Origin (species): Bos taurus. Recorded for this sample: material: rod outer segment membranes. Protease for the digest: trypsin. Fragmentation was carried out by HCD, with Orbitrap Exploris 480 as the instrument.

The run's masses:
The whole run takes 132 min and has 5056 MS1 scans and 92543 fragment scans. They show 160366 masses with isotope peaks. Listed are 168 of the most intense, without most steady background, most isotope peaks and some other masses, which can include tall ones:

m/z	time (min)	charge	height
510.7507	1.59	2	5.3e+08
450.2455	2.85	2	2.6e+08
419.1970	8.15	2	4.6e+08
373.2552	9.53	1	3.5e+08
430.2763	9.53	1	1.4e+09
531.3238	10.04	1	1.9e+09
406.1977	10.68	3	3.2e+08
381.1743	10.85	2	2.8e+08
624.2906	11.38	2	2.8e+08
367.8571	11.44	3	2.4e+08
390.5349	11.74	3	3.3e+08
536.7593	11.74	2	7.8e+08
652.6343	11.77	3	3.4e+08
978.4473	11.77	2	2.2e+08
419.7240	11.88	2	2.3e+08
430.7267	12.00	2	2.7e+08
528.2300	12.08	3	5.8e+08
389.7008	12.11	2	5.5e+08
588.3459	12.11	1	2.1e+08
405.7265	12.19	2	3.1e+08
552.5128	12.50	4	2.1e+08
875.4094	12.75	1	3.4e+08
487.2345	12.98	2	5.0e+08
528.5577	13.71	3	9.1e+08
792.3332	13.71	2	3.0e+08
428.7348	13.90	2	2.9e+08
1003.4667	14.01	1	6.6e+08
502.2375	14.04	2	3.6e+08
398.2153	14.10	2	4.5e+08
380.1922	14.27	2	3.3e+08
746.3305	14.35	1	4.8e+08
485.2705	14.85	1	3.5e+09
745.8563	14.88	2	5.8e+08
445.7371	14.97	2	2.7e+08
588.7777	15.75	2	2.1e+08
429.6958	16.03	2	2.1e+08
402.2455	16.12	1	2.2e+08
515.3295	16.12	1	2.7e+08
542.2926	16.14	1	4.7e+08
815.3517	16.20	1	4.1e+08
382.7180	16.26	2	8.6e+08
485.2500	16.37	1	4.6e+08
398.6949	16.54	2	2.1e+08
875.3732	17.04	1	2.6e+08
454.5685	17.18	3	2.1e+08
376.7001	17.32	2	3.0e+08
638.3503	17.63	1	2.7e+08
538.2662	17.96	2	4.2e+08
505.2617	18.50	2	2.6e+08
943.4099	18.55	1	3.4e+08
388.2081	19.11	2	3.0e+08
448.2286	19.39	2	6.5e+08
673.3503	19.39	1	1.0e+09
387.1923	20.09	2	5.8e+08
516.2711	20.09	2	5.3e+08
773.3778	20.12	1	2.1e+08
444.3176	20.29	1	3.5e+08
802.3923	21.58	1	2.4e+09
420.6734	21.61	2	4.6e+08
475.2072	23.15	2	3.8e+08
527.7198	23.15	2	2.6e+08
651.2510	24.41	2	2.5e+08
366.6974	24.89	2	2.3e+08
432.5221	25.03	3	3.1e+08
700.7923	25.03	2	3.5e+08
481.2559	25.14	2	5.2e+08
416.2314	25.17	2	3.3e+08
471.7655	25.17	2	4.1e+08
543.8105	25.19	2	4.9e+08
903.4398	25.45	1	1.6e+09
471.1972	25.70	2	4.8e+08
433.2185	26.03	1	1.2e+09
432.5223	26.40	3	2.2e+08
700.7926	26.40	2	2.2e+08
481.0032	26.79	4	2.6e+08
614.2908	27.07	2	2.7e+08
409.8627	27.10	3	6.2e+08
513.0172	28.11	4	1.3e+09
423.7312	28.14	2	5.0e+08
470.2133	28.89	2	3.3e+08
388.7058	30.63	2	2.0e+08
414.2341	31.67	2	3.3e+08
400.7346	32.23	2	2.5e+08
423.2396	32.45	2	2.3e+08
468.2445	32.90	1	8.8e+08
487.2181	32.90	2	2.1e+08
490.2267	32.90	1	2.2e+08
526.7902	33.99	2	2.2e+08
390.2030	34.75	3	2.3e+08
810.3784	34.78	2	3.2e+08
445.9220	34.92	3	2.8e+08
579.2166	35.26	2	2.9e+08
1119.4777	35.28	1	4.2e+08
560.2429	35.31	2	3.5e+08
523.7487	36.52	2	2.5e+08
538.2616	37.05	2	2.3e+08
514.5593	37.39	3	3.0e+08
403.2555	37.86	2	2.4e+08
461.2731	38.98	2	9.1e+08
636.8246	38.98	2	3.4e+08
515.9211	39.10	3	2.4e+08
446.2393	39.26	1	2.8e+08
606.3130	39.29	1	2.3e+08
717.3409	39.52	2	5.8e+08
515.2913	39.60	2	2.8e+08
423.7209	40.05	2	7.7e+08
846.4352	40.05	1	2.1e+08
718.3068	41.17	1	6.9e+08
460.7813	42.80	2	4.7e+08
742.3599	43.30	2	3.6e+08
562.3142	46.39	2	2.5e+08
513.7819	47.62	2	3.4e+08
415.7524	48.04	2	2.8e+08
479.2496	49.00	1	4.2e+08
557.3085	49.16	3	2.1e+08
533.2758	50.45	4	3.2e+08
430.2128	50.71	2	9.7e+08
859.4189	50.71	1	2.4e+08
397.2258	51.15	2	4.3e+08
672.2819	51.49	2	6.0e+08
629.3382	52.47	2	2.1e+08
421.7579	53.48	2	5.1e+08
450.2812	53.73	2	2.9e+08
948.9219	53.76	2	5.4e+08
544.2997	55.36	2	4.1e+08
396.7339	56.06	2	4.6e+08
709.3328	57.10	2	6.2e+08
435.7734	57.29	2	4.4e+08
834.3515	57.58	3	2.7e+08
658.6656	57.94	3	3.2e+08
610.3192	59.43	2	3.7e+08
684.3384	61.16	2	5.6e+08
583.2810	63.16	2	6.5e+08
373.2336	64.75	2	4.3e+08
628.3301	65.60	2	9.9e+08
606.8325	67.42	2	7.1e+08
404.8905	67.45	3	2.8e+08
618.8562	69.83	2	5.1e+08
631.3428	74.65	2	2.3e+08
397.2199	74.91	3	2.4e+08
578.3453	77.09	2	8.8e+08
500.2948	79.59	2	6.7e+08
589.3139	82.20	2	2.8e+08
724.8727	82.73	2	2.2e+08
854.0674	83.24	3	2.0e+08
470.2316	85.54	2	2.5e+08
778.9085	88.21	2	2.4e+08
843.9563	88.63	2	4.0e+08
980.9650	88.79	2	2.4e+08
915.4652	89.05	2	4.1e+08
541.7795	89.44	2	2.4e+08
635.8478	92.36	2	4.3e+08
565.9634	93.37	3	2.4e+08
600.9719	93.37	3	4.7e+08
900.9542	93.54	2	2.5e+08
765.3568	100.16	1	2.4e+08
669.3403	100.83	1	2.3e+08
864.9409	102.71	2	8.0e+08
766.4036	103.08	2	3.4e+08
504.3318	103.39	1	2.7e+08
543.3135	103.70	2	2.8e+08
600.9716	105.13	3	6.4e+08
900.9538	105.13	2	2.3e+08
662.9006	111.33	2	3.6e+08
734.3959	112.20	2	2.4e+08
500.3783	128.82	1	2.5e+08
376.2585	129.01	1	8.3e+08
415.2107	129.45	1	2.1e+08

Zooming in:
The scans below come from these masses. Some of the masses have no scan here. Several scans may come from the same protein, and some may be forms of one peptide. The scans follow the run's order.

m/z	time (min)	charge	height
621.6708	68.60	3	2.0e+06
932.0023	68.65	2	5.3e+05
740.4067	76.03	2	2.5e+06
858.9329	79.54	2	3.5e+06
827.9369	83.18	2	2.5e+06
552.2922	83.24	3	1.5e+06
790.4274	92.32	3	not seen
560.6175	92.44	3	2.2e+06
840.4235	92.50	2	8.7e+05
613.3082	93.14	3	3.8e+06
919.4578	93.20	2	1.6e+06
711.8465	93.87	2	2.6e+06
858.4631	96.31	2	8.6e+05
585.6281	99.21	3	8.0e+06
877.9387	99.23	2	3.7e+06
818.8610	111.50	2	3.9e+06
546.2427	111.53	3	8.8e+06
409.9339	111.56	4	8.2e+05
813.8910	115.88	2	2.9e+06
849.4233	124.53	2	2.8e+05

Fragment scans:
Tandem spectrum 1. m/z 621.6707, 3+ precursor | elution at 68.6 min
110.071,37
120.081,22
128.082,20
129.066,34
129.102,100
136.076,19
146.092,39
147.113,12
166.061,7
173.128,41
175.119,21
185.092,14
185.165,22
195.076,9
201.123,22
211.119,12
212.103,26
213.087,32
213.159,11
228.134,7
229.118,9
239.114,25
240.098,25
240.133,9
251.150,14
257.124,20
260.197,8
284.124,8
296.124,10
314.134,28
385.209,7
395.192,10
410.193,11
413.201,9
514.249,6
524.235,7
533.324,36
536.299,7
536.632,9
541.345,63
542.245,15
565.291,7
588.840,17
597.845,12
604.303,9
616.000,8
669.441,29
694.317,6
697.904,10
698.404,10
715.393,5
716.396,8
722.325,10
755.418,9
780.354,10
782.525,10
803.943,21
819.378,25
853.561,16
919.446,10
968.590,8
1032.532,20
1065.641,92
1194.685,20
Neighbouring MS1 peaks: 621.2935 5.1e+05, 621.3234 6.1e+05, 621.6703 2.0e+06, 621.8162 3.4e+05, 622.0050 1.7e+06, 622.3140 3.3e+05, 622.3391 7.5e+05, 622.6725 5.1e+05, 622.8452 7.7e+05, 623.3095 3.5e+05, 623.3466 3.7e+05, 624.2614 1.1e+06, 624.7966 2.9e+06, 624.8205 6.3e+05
Fragment assignments: 175.12 -> y1, 541.35 -> y5, 669.44 -> y6, 782.53 -> y7, 853.56 -> y8, 968.59 -> y9, 1065.64 -> y10, 533.32 -> y10^2, 1194.69 -> y11, 597.85 -> y11^2, 697.90 -> y13^2, 755.42 -> y14^2, 803.94 -> y15^2, 536.30 -> y15^3, 257.12 -> b2, 588.84 -> y11-H2O^2, 239.11 -> b2-H2O, 240.10 -> b2-NH3, 780.35 -> b7-H2O, 616.00 -> precursor-NH3^3, 284.12 -> internal PDA, 296.12 -> internal PDT-H2O, 314.13 -> internal PDT, 413.20 -> internal PDTV, 542.25 -> internal PDTVE, 536.63 -> y15^3 isotope, 698.40 -> y13^2 isotope
Best candidate: QQPDTVEPDAIKPVGIR (almost certain)

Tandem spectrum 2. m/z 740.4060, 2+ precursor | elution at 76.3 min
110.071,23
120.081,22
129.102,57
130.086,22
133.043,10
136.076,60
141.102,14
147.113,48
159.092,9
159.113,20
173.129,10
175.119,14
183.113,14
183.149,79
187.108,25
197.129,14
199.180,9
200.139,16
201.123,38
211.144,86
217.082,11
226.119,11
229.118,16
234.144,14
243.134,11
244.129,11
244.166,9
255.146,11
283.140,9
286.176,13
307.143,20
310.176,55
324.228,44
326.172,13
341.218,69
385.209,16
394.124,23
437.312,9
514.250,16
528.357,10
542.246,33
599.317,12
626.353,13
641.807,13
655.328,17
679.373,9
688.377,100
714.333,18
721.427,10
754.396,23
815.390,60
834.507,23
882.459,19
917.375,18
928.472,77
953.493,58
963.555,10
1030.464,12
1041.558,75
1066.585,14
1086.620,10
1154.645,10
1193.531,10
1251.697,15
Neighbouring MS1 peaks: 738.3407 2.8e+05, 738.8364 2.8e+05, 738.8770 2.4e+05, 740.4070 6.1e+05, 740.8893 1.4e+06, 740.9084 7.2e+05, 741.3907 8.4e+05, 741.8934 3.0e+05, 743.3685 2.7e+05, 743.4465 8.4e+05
Fragment assignments: 147.11 -> y1, 244.17 -> y2, 341.22 -> y3, 599.32 -> y6, 714.33 -> y7, 815.39 -> y8, 928.47 -> y9, 1041.56 -> y10, 1154.65 -> y11, 1251.70 -> y12, 626.35 -> y12^2, 229.12 -> b2, 326.17 -> b3, 129.10 -> y1-H2O, 130.09 -> y1-NH3, 201.12 -> a2, 324.23 -> internal PII, 437.31 -> internal PIII
Best candidate: EVPIIITDSGNPPK (almost certain)

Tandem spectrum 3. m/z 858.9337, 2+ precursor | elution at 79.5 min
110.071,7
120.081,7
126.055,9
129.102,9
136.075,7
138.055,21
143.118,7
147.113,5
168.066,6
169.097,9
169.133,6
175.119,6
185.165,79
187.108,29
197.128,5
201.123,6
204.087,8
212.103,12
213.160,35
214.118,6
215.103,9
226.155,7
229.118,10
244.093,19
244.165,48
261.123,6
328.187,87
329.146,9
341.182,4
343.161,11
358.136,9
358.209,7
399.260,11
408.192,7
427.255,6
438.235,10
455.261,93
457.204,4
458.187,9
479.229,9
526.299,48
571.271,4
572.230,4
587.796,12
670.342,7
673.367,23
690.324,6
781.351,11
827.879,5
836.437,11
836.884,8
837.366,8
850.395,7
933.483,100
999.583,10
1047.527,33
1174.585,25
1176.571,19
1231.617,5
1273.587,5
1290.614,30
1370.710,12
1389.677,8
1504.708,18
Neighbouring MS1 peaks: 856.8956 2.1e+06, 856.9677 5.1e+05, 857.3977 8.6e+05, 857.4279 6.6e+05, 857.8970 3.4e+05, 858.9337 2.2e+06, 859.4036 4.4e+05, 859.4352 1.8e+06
Fragment assignments: 147.11 -> y1, 244.17 -> y2, 358.21 -> y3, 455.26 -> y4, 526.30 -> y5, 673.37 -> y6, 836.44 -> y7, 933.48 -> y8, 1047.53 -> y9, 1176.57 -> y10, 1290.61 -> y11, 1389.68 -> y12, 1504.71 -> y13, 213.16 -> b2, 328.19 -> b3, 427.26 -> b4, 670.34 -> b6, 129.10 -> y1-H2O, 226.16 -> y2-H2O, 341.18 -> y3-NH3, 438.24 -> y4-NH3, 1273.59 -> y11-NH3, 185.17 -> a2, 399.26 -> a4, 169.10 -> internal AP, 187.11 -> internal DV-CO, 201.12 -> internal ID-CO, 212.10 -> internal NP, 214.12 -> internal VN, 215.10 -> internal DV, 229.12 -> internal ID, 244.09 -> internal NE, 261.12 -> internal PY, 329.15 -> internal DVN, 343.16 -> internal VNE, 358.14 -> internal NEN, 408.19 -> internal PYF, 457.20 -> internal VNEN, 458.19 -> internal DVNE, 479.23 -> internal PYFA, 690.32 -> internal PYFAPN, 120.08 -> F immonium, 136.08 -> Y immonium
Best candidate: VIDVNENPYFAPNPK (almost certain)

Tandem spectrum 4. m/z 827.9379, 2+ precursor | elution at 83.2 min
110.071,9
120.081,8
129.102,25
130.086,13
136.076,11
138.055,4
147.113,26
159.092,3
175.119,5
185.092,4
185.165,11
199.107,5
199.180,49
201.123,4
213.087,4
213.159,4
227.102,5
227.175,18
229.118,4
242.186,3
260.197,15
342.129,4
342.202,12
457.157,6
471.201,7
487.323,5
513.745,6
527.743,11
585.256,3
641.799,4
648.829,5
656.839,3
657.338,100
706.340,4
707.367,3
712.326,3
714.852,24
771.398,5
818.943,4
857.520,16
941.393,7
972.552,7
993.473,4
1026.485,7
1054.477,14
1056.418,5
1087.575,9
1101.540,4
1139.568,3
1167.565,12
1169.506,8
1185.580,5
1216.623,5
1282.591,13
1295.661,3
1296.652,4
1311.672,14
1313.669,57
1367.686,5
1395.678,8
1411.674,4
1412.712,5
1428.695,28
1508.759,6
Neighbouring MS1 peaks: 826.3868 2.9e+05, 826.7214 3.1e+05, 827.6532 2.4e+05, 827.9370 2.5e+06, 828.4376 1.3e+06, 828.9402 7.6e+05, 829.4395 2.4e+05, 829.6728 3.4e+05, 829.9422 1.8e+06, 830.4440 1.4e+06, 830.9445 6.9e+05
Fragment assignments: 147.11 -> y1, 260.20 -> y2, 487.32 -> y4, 857.52 -> y7, 972.55 -> y8, 1087.58 -> y9, 1216.62 -> y10, 1313.67 -> y11, 657.34 -> y11^2, 1428.70 -> y12, 714.85 -> y12^2, 771.40 -> y13^2, 227.18 -> b2, 342.20 -> b3, 1282.59 -> b11, 641.80 -> b11^2, 1395.68 -> b12, 1508.76 -> b13, 129.10 -> y1-H2O, 130.09 -> y1-NH3, 242.19 -> y2-H2O, 1295.66 -> y11-H2O, 1296.65 -> y11-NH3, 648.83 -> y11-NH3^2, 1411.67 -> y12-NH3, 706.34 -> y12-NH3^2, 199.18 -> a2, 1367.69 -> a12, 185.09 -> internal DP-CO, 199.11 -> internal PE-CO, 201.12 -> internal ID-CO, 213.09 -> internal DP, 227.10 -> internal PE, 229.12 -> internal ID, 342.13 -> internal DPE, 457.16 -> internal DPED, 712.33 -> internal PEDDVR
Best candidate: LIDPEDDVRDNILK (almost certain)

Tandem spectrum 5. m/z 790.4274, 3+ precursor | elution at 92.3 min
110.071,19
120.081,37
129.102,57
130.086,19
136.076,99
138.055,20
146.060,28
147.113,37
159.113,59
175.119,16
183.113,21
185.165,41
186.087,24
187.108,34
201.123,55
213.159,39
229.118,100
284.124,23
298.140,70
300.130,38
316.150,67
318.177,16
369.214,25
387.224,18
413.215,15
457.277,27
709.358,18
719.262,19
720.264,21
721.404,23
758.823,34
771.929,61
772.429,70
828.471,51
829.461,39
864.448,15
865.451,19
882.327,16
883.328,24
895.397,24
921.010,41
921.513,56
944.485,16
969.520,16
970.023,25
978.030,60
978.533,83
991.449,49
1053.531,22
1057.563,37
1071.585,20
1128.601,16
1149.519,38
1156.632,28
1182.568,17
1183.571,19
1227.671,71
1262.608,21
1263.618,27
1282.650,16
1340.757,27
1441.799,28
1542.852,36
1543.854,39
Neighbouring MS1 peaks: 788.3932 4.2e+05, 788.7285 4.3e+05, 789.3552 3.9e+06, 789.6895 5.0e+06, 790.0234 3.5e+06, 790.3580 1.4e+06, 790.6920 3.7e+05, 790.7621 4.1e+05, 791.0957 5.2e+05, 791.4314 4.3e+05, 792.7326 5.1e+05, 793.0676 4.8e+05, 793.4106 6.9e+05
Fragment assignments: 147.11 -> y1, 457.28 -> y4, 944.49 -> y8, 1057.56 -> y9, 1156.63 -> y10, 1227.67 -> y11, 1340.76 -> y12, 1441.80 -> y13, 721.40 -> y13^2, 1542.85 -> y14, 771.93 -> y14^2, 828.47 -> y15^2, 921.01 -> y17^2, 978.03 -> y18^2, 1128.60 -> y21^2, 229.12 -> b2, 316.15 -> b3, 129.10 -> y1-H2O, 130.09 -> y1-NH3, 969.52 -> y18-NH3^2, 298.14 -> b3-H2O, 201.12 -> a2, 159.11 -> internal SV-CO, 185.17 -> internal VL-CO, 186.09 -> internal GQ, 187.11 -> internal SV, 213.16 -> internal VL, 300.13 -> internal NGQ, 387.22 -> internal TTIA, 413.22 -> internal NGQI, 772.43 -> y14^2 isotope, 921.51 -> y17^2 isotope, 970.02 -> y18-NH3^2 isotope, 978.53 -> y18^2 isotope, 1543.85 -> y14 isotope
Best candidate: IDSVNGQITTIAVLDRESPNVK (almost certain)

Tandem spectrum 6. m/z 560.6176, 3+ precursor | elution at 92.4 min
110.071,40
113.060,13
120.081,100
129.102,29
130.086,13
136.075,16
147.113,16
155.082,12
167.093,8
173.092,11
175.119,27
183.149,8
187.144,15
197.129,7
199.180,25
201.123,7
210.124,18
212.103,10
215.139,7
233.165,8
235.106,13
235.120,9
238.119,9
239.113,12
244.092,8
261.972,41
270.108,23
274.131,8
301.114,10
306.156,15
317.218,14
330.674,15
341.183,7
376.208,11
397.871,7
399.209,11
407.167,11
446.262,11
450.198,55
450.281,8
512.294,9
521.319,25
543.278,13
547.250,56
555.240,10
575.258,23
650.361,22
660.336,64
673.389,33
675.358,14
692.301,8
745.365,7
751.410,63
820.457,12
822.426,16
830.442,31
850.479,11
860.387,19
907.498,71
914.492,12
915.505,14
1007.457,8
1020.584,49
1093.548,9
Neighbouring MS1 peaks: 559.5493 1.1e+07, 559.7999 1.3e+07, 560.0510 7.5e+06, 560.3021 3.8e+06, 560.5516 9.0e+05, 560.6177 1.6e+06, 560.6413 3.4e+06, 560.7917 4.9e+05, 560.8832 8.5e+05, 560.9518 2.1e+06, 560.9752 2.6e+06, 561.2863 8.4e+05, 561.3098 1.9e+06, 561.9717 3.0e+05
Fragment assignments: 147.11 -> y1, 317.22 -> y3, 446.26 -> y4, 673.39 -> y6, 820.46 -> y7, 306.16 -> b3, 575.26 -> b6, 745.37 -> b8, 860.39 -> b9, 1007.46 -> b10, 129.10 -> y1-H2O, 130.09 -> y1-NH3, 543.28 -> y5-NH3, 270.11 -> internal PGD, 301.11 -> internal NEG, 407.17 -> internal HPGD, 555.24 -> internal PGDIGD, 110.07 -> H immonium, 120.08 -> F immonium
Best candidate: APHPGDIGDFINEGLK (almost certain)

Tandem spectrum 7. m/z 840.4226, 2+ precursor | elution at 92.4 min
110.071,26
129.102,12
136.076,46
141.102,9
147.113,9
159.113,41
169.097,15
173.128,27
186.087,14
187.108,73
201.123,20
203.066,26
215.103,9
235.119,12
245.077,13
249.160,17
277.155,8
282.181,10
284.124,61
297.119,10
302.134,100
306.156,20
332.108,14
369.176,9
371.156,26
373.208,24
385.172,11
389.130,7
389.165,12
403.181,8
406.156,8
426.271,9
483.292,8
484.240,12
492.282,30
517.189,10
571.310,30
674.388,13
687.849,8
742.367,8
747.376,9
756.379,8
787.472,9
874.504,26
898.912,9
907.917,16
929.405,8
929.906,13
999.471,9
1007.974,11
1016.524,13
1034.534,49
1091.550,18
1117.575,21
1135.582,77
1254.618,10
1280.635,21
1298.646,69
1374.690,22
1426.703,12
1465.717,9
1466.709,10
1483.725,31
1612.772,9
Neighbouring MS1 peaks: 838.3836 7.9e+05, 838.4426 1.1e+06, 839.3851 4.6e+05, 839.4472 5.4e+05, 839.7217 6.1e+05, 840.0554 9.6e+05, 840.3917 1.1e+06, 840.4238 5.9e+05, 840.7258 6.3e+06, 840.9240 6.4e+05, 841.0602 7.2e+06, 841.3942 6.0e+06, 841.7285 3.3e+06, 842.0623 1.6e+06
Fragment assignments: -
Best candidate: unidentified

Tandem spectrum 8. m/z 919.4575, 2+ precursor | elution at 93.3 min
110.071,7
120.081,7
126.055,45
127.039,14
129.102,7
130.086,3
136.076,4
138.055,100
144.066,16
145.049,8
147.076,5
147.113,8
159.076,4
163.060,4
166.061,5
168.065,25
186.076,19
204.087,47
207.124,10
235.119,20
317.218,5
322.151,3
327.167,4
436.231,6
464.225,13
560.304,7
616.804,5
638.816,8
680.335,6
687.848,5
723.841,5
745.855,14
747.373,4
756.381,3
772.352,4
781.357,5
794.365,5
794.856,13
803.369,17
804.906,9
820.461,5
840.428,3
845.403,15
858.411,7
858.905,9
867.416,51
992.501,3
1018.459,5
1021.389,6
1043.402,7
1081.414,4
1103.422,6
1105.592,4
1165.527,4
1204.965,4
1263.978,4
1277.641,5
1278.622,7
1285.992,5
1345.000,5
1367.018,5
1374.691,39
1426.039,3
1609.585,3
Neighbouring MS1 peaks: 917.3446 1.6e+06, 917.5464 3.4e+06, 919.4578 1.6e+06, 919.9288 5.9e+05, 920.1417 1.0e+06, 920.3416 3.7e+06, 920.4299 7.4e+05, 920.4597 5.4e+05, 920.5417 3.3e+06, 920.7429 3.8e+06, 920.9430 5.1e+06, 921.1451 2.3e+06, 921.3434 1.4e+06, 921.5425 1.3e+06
Against scan 6, the neutral mass is about 158.07 Da heavier. Recurring here: scan 6's y1, y3 and y7. Moved by the same mass: that scan's b3 to 464.23 (b5 here), b9 to 1018.46 (b11 here), b10 to 1165.53 (b12 here).
Fragment assignments: 147.11 -> y1, 317.22 -> y3, 560.30 -> y5, 820.46 -> y7, 992.50 -> y9, 1105.59 -> y10, 1277.64 -> y12, 1374.69 -> y13, 687.85 -> y13^2, 756.38 -> y14^2, 804.91 -> y15^2, 840.43 -> y16^2, 159.08 -> b2, 327.17 -> b4, 464.23 -> b5, 1018.46 -> b11, 1165.53 -> b12, 1278.62 -> b13, 129.10 -> y1-H2O, 130.09 -> y1-NH3, 747.37 -> y14-H2O^2, 781.36 -> b16-NH3^2, 436.23 -> a5, 110.07 -> H immonium, 120.08 -> F immonium
Best candidate: SAAPHPGDIGDFINEGLK (almost certain)

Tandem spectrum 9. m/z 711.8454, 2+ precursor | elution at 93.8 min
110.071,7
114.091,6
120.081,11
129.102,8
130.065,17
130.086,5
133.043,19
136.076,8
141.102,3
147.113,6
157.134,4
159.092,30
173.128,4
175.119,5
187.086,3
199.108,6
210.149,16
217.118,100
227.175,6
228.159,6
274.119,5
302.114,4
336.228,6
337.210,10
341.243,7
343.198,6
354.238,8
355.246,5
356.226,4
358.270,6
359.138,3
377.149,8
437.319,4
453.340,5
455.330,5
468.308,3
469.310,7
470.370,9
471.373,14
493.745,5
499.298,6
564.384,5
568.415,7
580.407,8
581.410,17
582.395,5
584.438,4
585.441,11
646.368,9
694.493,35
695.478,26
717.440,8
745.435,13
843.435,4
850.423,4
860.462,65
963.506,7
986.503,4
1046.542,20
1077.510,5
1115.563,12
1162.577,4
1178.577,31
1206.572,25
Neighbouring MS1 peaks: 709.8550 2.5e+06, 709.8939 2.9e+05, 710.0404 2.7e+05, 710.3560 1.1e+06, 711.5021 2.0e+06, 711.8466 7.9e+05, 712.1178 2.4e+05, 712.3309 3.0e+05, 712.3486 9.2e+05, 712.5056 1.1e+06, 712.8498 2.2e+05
Fragment assignments: 217.12 -> y2, 377.15 -> y3, 499.30 -> b4, 646.37 -> b5, 745.44 -> b6, 860.46 -> b7, 1046.54 -> b8, 1206.57 -> b9, 199.11 -> y2-H2O, 359.14 -> y3-H2O, 843.44 -> b7-NH3, 717.44 -> a6, 1178.58 -> a9, 274.12 -> internal DW-CO, 302.11 -> internal DW, 343.20 -> internal TIQ, 120.08 -> F immonium, 133.04 -> C(cam) immonium, 159.09 -> W immonium
Best candidate: RTIQFVDWC(cam)PT (almost certain)

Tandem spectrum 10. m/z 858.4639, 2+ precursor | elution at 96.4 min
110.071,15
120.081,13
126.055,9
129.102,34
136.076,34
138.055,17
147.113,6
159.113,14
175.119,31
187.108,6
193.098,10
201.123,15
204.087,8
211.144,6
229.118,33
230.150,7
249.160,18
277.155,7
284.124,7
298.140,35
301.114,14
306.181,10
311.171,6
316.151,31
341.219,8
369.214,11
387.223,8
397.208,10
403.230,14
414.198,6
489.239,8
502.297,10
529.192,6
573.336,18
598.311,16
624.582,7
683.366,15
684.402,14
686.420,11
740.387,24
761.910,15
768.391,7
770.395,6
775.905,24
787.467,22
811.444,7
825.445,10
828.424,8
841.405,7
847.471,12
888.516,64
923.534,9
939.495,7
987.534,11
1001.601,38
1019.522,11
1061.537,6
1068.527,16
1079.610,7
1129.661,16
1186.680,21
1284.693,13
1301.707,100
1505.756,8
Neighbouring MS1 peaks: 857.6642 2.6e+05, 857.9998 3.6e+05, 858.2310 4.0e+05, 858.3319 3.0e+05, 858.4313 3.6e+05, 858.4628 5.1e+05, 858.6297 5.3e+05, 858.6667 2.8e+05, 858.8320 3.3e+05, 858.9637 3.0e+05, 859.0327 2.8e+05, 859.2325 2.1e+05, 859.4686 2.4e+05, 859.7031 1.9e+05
Fragment assignments: 175.12 -> y1, 403.23 -> y3, 502.30 -> y4, 573.34 -> y5, 686.42 -> y6, 787.47 -> y7, 888.52 -> y8, 1001.60 -> y9, 1129.66 -> y10, 1186.68 -> y11, 1301.71 -> y12, 229.12 -> b2, 316.15 -> b3, 298.14 -> b3-H2O, 397.21 -> b4-H2O, 201.12 -> a2, 159.11 -> internal SV-CO, 187.11 -> internal SV, 301.11 -> internal N(deam)GQ, 387.22 -> internal TTIA, 414.20 -> internal N(deam)GQI
Best candidate: IDSVN(deam)GQITTIAVLDR (almost certain)

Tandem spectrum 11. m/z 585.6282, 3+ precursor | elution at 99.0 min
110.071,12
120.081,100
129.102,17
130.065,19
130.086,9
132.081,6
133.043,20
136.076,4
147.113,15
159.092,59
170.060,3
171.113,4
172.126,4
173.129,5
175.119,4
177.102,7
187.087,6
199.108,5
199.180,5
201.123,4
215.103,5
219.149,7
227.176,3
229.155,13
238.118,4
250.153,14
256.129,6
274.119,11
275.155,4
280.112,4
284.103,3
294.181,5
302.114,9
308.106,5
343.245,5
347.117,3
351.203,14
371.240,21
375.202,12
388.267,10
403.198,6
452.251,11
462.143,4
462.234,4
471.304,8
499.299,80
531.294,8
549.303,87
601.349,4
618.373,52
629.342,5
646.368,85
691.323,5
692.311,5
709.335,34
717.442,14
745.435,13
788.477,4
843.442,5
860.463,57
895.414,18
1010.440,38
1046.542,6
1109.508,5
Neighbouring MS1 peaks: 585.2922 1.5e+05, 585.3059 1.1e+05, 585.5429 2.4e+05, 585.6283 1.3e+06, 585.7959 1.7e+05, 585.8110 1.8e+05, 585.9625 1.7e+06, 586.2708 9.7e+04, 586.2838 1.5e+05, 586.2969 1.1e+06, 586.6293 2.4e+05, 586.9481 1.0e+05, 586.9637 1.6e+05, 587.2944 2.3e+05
Relative to scan 9, this peptide measures about 332.19 Da heavier. The peaks in common include scan 9's b4, b5, b6, b7 and b8. Moved by the same mass: scan 9's y2 to 549.30 (y5 here), y3 to 709.34 (y6 here).
Fragment assignments: 147.11 -> y1, 294.18 -> y2, 351.20 -> y3, 452.25 -> y4, 549.30 -> y5, 275.16 -> y5^2, 709.34 -> y6, 895.41 -> y7, 1010.44 -> y8, 1109.51 -> y9, 371.24 -> b3, 499.30 -> b4, 250.15 -> b4^2, 646.37 -> b5, 745.44 -> b6, 860.46 -> b7, 1046.54 -> b8, 129.10 -> y1-H2O, 130.09 -> y1-NH3, 531.29 -> y5-H2O, 691.32 -> y6-H2O, 692.31 -> y6-NH3, 629.34 -> b5-NH3, 843.44 -> b7-NH3, 343.25 -> a3, 471.30 -> a4, 618.37 -> a5, 717.44 -> a6, 171.11 -> internal PT-CO, 199.11 -> internal PT, 215.10 -> internal VD, 238.12 -> internal PTG-H2O, 256.13 -> internal PTG, 274.12 -> internal DW-CO, 302.11 -> internal DW, 347.12 -> internal WC(cam), 375.20 -> internal QFV, 403.20 -> internal PTGF, 462.14 -> internal DWC(cam), 120.08 -> F immonium, 133.04 -> C(cam) immonium, 159.09 -> W immonium
Best candidate: RTIQFVDWC(cam)PTGFK (almost certain)

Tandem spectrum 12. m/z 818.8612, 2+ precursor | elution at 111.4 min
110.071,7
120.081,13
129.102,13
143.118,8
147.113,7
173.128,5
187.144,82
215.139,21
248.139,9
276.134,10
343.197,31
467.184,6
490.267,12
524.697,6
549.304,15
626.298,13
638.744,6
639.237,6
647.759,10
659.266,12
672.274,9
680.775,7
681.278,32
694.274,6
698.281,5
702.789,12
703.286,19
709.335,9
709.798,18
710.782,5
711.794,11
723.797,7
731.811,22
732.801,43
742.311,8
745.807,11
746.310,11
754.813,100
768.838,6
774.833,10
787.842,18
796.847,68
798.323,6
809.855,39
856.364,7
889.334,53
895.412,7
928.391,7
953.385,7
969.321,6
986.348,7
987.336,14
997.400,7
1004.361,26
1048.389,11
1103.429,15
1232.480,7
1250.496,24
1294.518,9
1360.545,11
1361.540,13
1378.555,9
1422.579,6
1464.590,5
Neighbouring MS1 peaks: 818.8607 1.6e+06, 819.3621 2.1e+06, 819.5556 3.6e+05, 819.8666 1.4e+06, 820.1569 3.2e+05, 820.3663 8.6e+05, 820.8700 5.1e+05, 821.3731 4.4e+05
Compared with scan 11, the neutral mass is about 118.15 Da lighter. Recurring here: that scan's y1, y5, y6 and y7. Shifted by that mass: scan 11's b7 to 742.31 (b6 here), b8 to 928.39 (b7 here).
Fragment assignments: 147.11 -> y1, 549.30 -> y5, 709.34 -> y6, 895.41 -> y7, 1048.39 -> y8, 524.70 -> y8^2, 1294.52 -> y10, 647.76 -> y10^2, 1422.58 -> y11, 711.79 -> y11^2, 215.14 -> b2, 343.20 -> b3, 490.27 -> b4, 742.31 -> b6, 928.39 -> b7, 129.10 -> y1-H2O, 702.79 -> y11-H2O^2, 703.29 -> y11-NH3^2, 187.14 -> a2, 809.86 -> precursor-H2O^2, 120.08 -> F immonium
Best candidate: TIQFVDWC(cam)PTGFK with a calcium ion in place of two protons (+37.947 Da); the site is not settled (highly likely)

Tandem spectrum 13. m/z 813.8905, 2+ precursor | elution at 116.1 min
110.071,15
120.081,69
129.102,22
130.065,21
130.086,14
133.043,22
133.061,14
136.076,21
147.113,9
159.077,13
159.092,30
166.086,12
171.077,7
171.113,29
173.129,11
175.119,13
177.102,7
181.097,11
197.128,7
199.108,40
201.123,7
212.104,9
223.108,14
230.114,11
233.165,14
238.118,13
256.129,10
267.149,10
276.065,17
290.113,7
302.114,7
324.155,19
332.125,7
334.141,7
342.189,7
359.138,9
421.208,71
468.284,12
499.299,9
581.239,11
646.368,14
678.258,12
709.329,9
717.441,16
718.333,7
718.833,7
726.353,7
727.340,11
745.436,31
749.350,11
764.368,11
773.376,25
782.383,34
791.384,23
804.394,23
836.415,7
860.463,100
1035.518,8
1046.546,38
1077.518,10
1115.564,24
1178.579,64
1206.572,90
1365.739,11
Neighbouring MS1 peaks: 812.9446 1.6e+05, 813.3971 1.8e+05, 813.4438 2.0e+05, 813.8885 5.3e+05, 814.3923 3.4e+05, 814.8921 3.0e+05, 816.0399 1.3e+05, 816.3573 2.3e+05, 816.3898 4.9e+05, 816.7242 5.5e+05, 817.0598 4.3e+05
Against scan 11, the neutral mass is about 128.10 Da lighter. The peaks in common include scan 11's b4, b5, b6, b7 and b8. Moved by the same mass: scan 11's y2 to 166.09 (y1 here), y3 to 223.11 (y2 here), y4 to 324.16 (y3 here), y5 to 421.21 (y4 here), y6 to 581.24 (y5 here).
Fragment assignments: 166.09 -> y1, 223.11 -> y2, 324.16 -> y3, 421.21 -> y4, 581.24 -> y5, 499.30 -> b4, 646.37 -> b5, 745.44 -> b6, 860.46 -> b7, 1046.55 -> b8, 1206.57 -> b9, 717.44 -> a6, 1178.58 -> a9, 159.08 -> internal TG, 171.11 -> internal PT-CO, 181.10 -> internal PT-H2O, 199.11 -> internal PT, 238.12 -> internal PTG-H2O, 256.13 -> internal PTG, 302.11 -> internal DW, 359.14 -> internal C(cam)PT, 120.08 -> F immonium, 133.04 -> C(cam) immonium, 159.09 -> W immonium
Best candidate: RTIQFVDWC(cam)PTGF (almost certain)

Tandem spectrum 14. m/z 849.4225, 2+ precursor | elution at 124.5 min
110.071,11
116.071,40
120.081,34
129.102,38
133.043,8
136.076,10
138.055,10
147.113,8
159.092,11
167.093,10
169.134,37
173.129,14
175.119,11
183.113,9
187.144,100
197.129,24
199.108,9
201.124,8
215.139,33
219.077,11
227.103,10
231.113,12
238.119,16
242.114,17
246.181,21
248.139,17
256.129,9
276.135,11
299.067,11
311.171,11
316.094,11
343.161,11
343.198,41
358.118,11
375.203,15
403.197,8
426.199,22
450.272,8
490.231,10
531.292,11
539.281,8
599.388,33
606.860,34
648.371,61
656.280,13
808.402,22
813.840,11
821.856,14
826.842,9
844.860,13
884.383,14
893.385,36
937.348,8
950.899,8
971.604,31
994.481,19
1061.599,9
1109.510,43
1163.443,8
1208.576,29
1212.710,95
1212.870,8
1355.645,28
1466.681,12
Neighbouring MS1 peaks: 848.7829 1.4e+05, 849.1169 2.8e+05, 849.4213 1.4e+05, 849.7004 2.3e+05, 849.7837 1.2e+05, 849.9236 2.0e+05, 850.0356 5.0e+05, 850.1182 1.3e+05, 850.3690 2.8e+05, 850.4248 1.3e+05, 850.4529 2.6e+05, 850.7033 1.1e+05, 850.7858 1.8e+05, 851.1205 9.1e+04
Against scan 12, the neutral mass is about 61.12 Da heavier. The peaks in common include that scan's b2 and b3. Shifted by that mass: that scan's y8 to 1109.51 (y9 here), y10 to 1355.65 (y11 here).
Fragment assignments: 246.18 -> y2, 450.27 -> y4, 648.37 -> y6, 808.40 -> y7, 994.48 -> y8, 1109.51 -> y9, 1208.58 -> y10, 1355.65 -> y11, 215.14 -> b2, 343.20 -> b3, 1466.68 -> y12-NH3, 197.13 -> b2-H2O, 187.14 -> a2, 238.12 -> internal PTG-H2O, 256.13 -> internal PTG, 375.20 -> internal QFV, 403.20 -> internal PTGF, 490.23 -> internal QFVD, 531.29 -> internal PTGFK, 120.08 -> F immonium, 133.04 -> C(cam) immonium, 159.09 -> W immonium
Best candidate: TIQFVDWC(cam)PTGFKV (almost certain)

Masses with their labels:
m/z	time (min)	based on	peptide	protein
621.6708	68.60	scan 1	QQPDTVEPDAIKPVGIR	CDH2
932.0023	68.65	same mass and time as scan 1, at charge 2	QQPDTVEPDAIKPVGIR	CDH2
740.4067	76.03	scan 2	EVPIIITDSGNPPK	CDH2
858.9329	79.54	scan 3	VIDVNENPYFAPNPK	CDH2
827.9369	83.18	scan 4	LIDPEDDVRDNILK	CDH2
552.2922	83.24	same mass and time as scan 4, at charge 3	LIDPEDDVRDNILK	CDH2
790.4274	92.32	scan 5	IDSVNGQITTIAVLDRESPNVK	CDH2
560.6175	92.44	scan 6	APHPGDIGDFINEGLK	CDH2
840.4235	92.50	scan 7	no label	-
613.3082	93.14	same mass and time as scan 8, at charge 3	SAAPHPGDIGDFINEGLK	CDH2
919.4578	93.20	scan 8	SAAPHPGDIGDFINEGLK	CDH2
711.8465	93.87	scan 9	RTIQFVDWC(cam)PT	TUBA1D (or a close relative)
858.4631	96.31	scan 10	IDSVN(deam)GQITTIAVLDR	CDH2
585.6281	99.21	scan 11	RTIQFVDWC(cam)PTGFK	TUBA1D (or a close relative)
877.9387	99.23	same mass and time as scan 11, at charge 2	RTIQFVDWC(cam)PTGFK	TUBA1D (or a close relative)
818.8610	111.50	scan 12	TIQFVDWC(cam)PTGFK, carrying a calcium ion in place of two protons (+37.947 Da) at an undetermined site	TUBA1D (or a close relative)
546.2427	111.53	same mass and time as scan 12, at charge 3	TIQFVDWC(cam)PTGFK, carrying a calcium ion in place of two protons (+37.947 Da) at an undetermined site	TUBA1D (or a close relative)
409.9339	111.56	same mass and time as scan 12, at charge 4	TIQFVDWC(cam)PTGFK plus a calcium ion in place of two protons (+37.947 Da), site not determined	TUBA1D (or a close relative)
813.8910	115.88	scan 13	RTIQFVDWC(cam)PTGF	TUBA1D (or a close relative)
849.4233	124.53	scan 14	TIQFVDWC(cam)PTGFKV	TUBA1D (or a close relative)

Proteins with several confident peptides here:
- Scans 1, 2, 3, 4, 5, 6, 8 and 10: 8 peptides of Cadherin-2 (CDH2, P19534). These scans cover residues 488-502, 546-567, 677-690, 759-772, 791-807 and 824-841 of its 906 residues.
- Scans 9, 11, 12, 13 and 14: 5 peptides of Tubulin alpha-1D chain (TUBA1D, Q2HJ86). These scans cover residues 339-353 of its 452 residues. Each could also come from a close relative.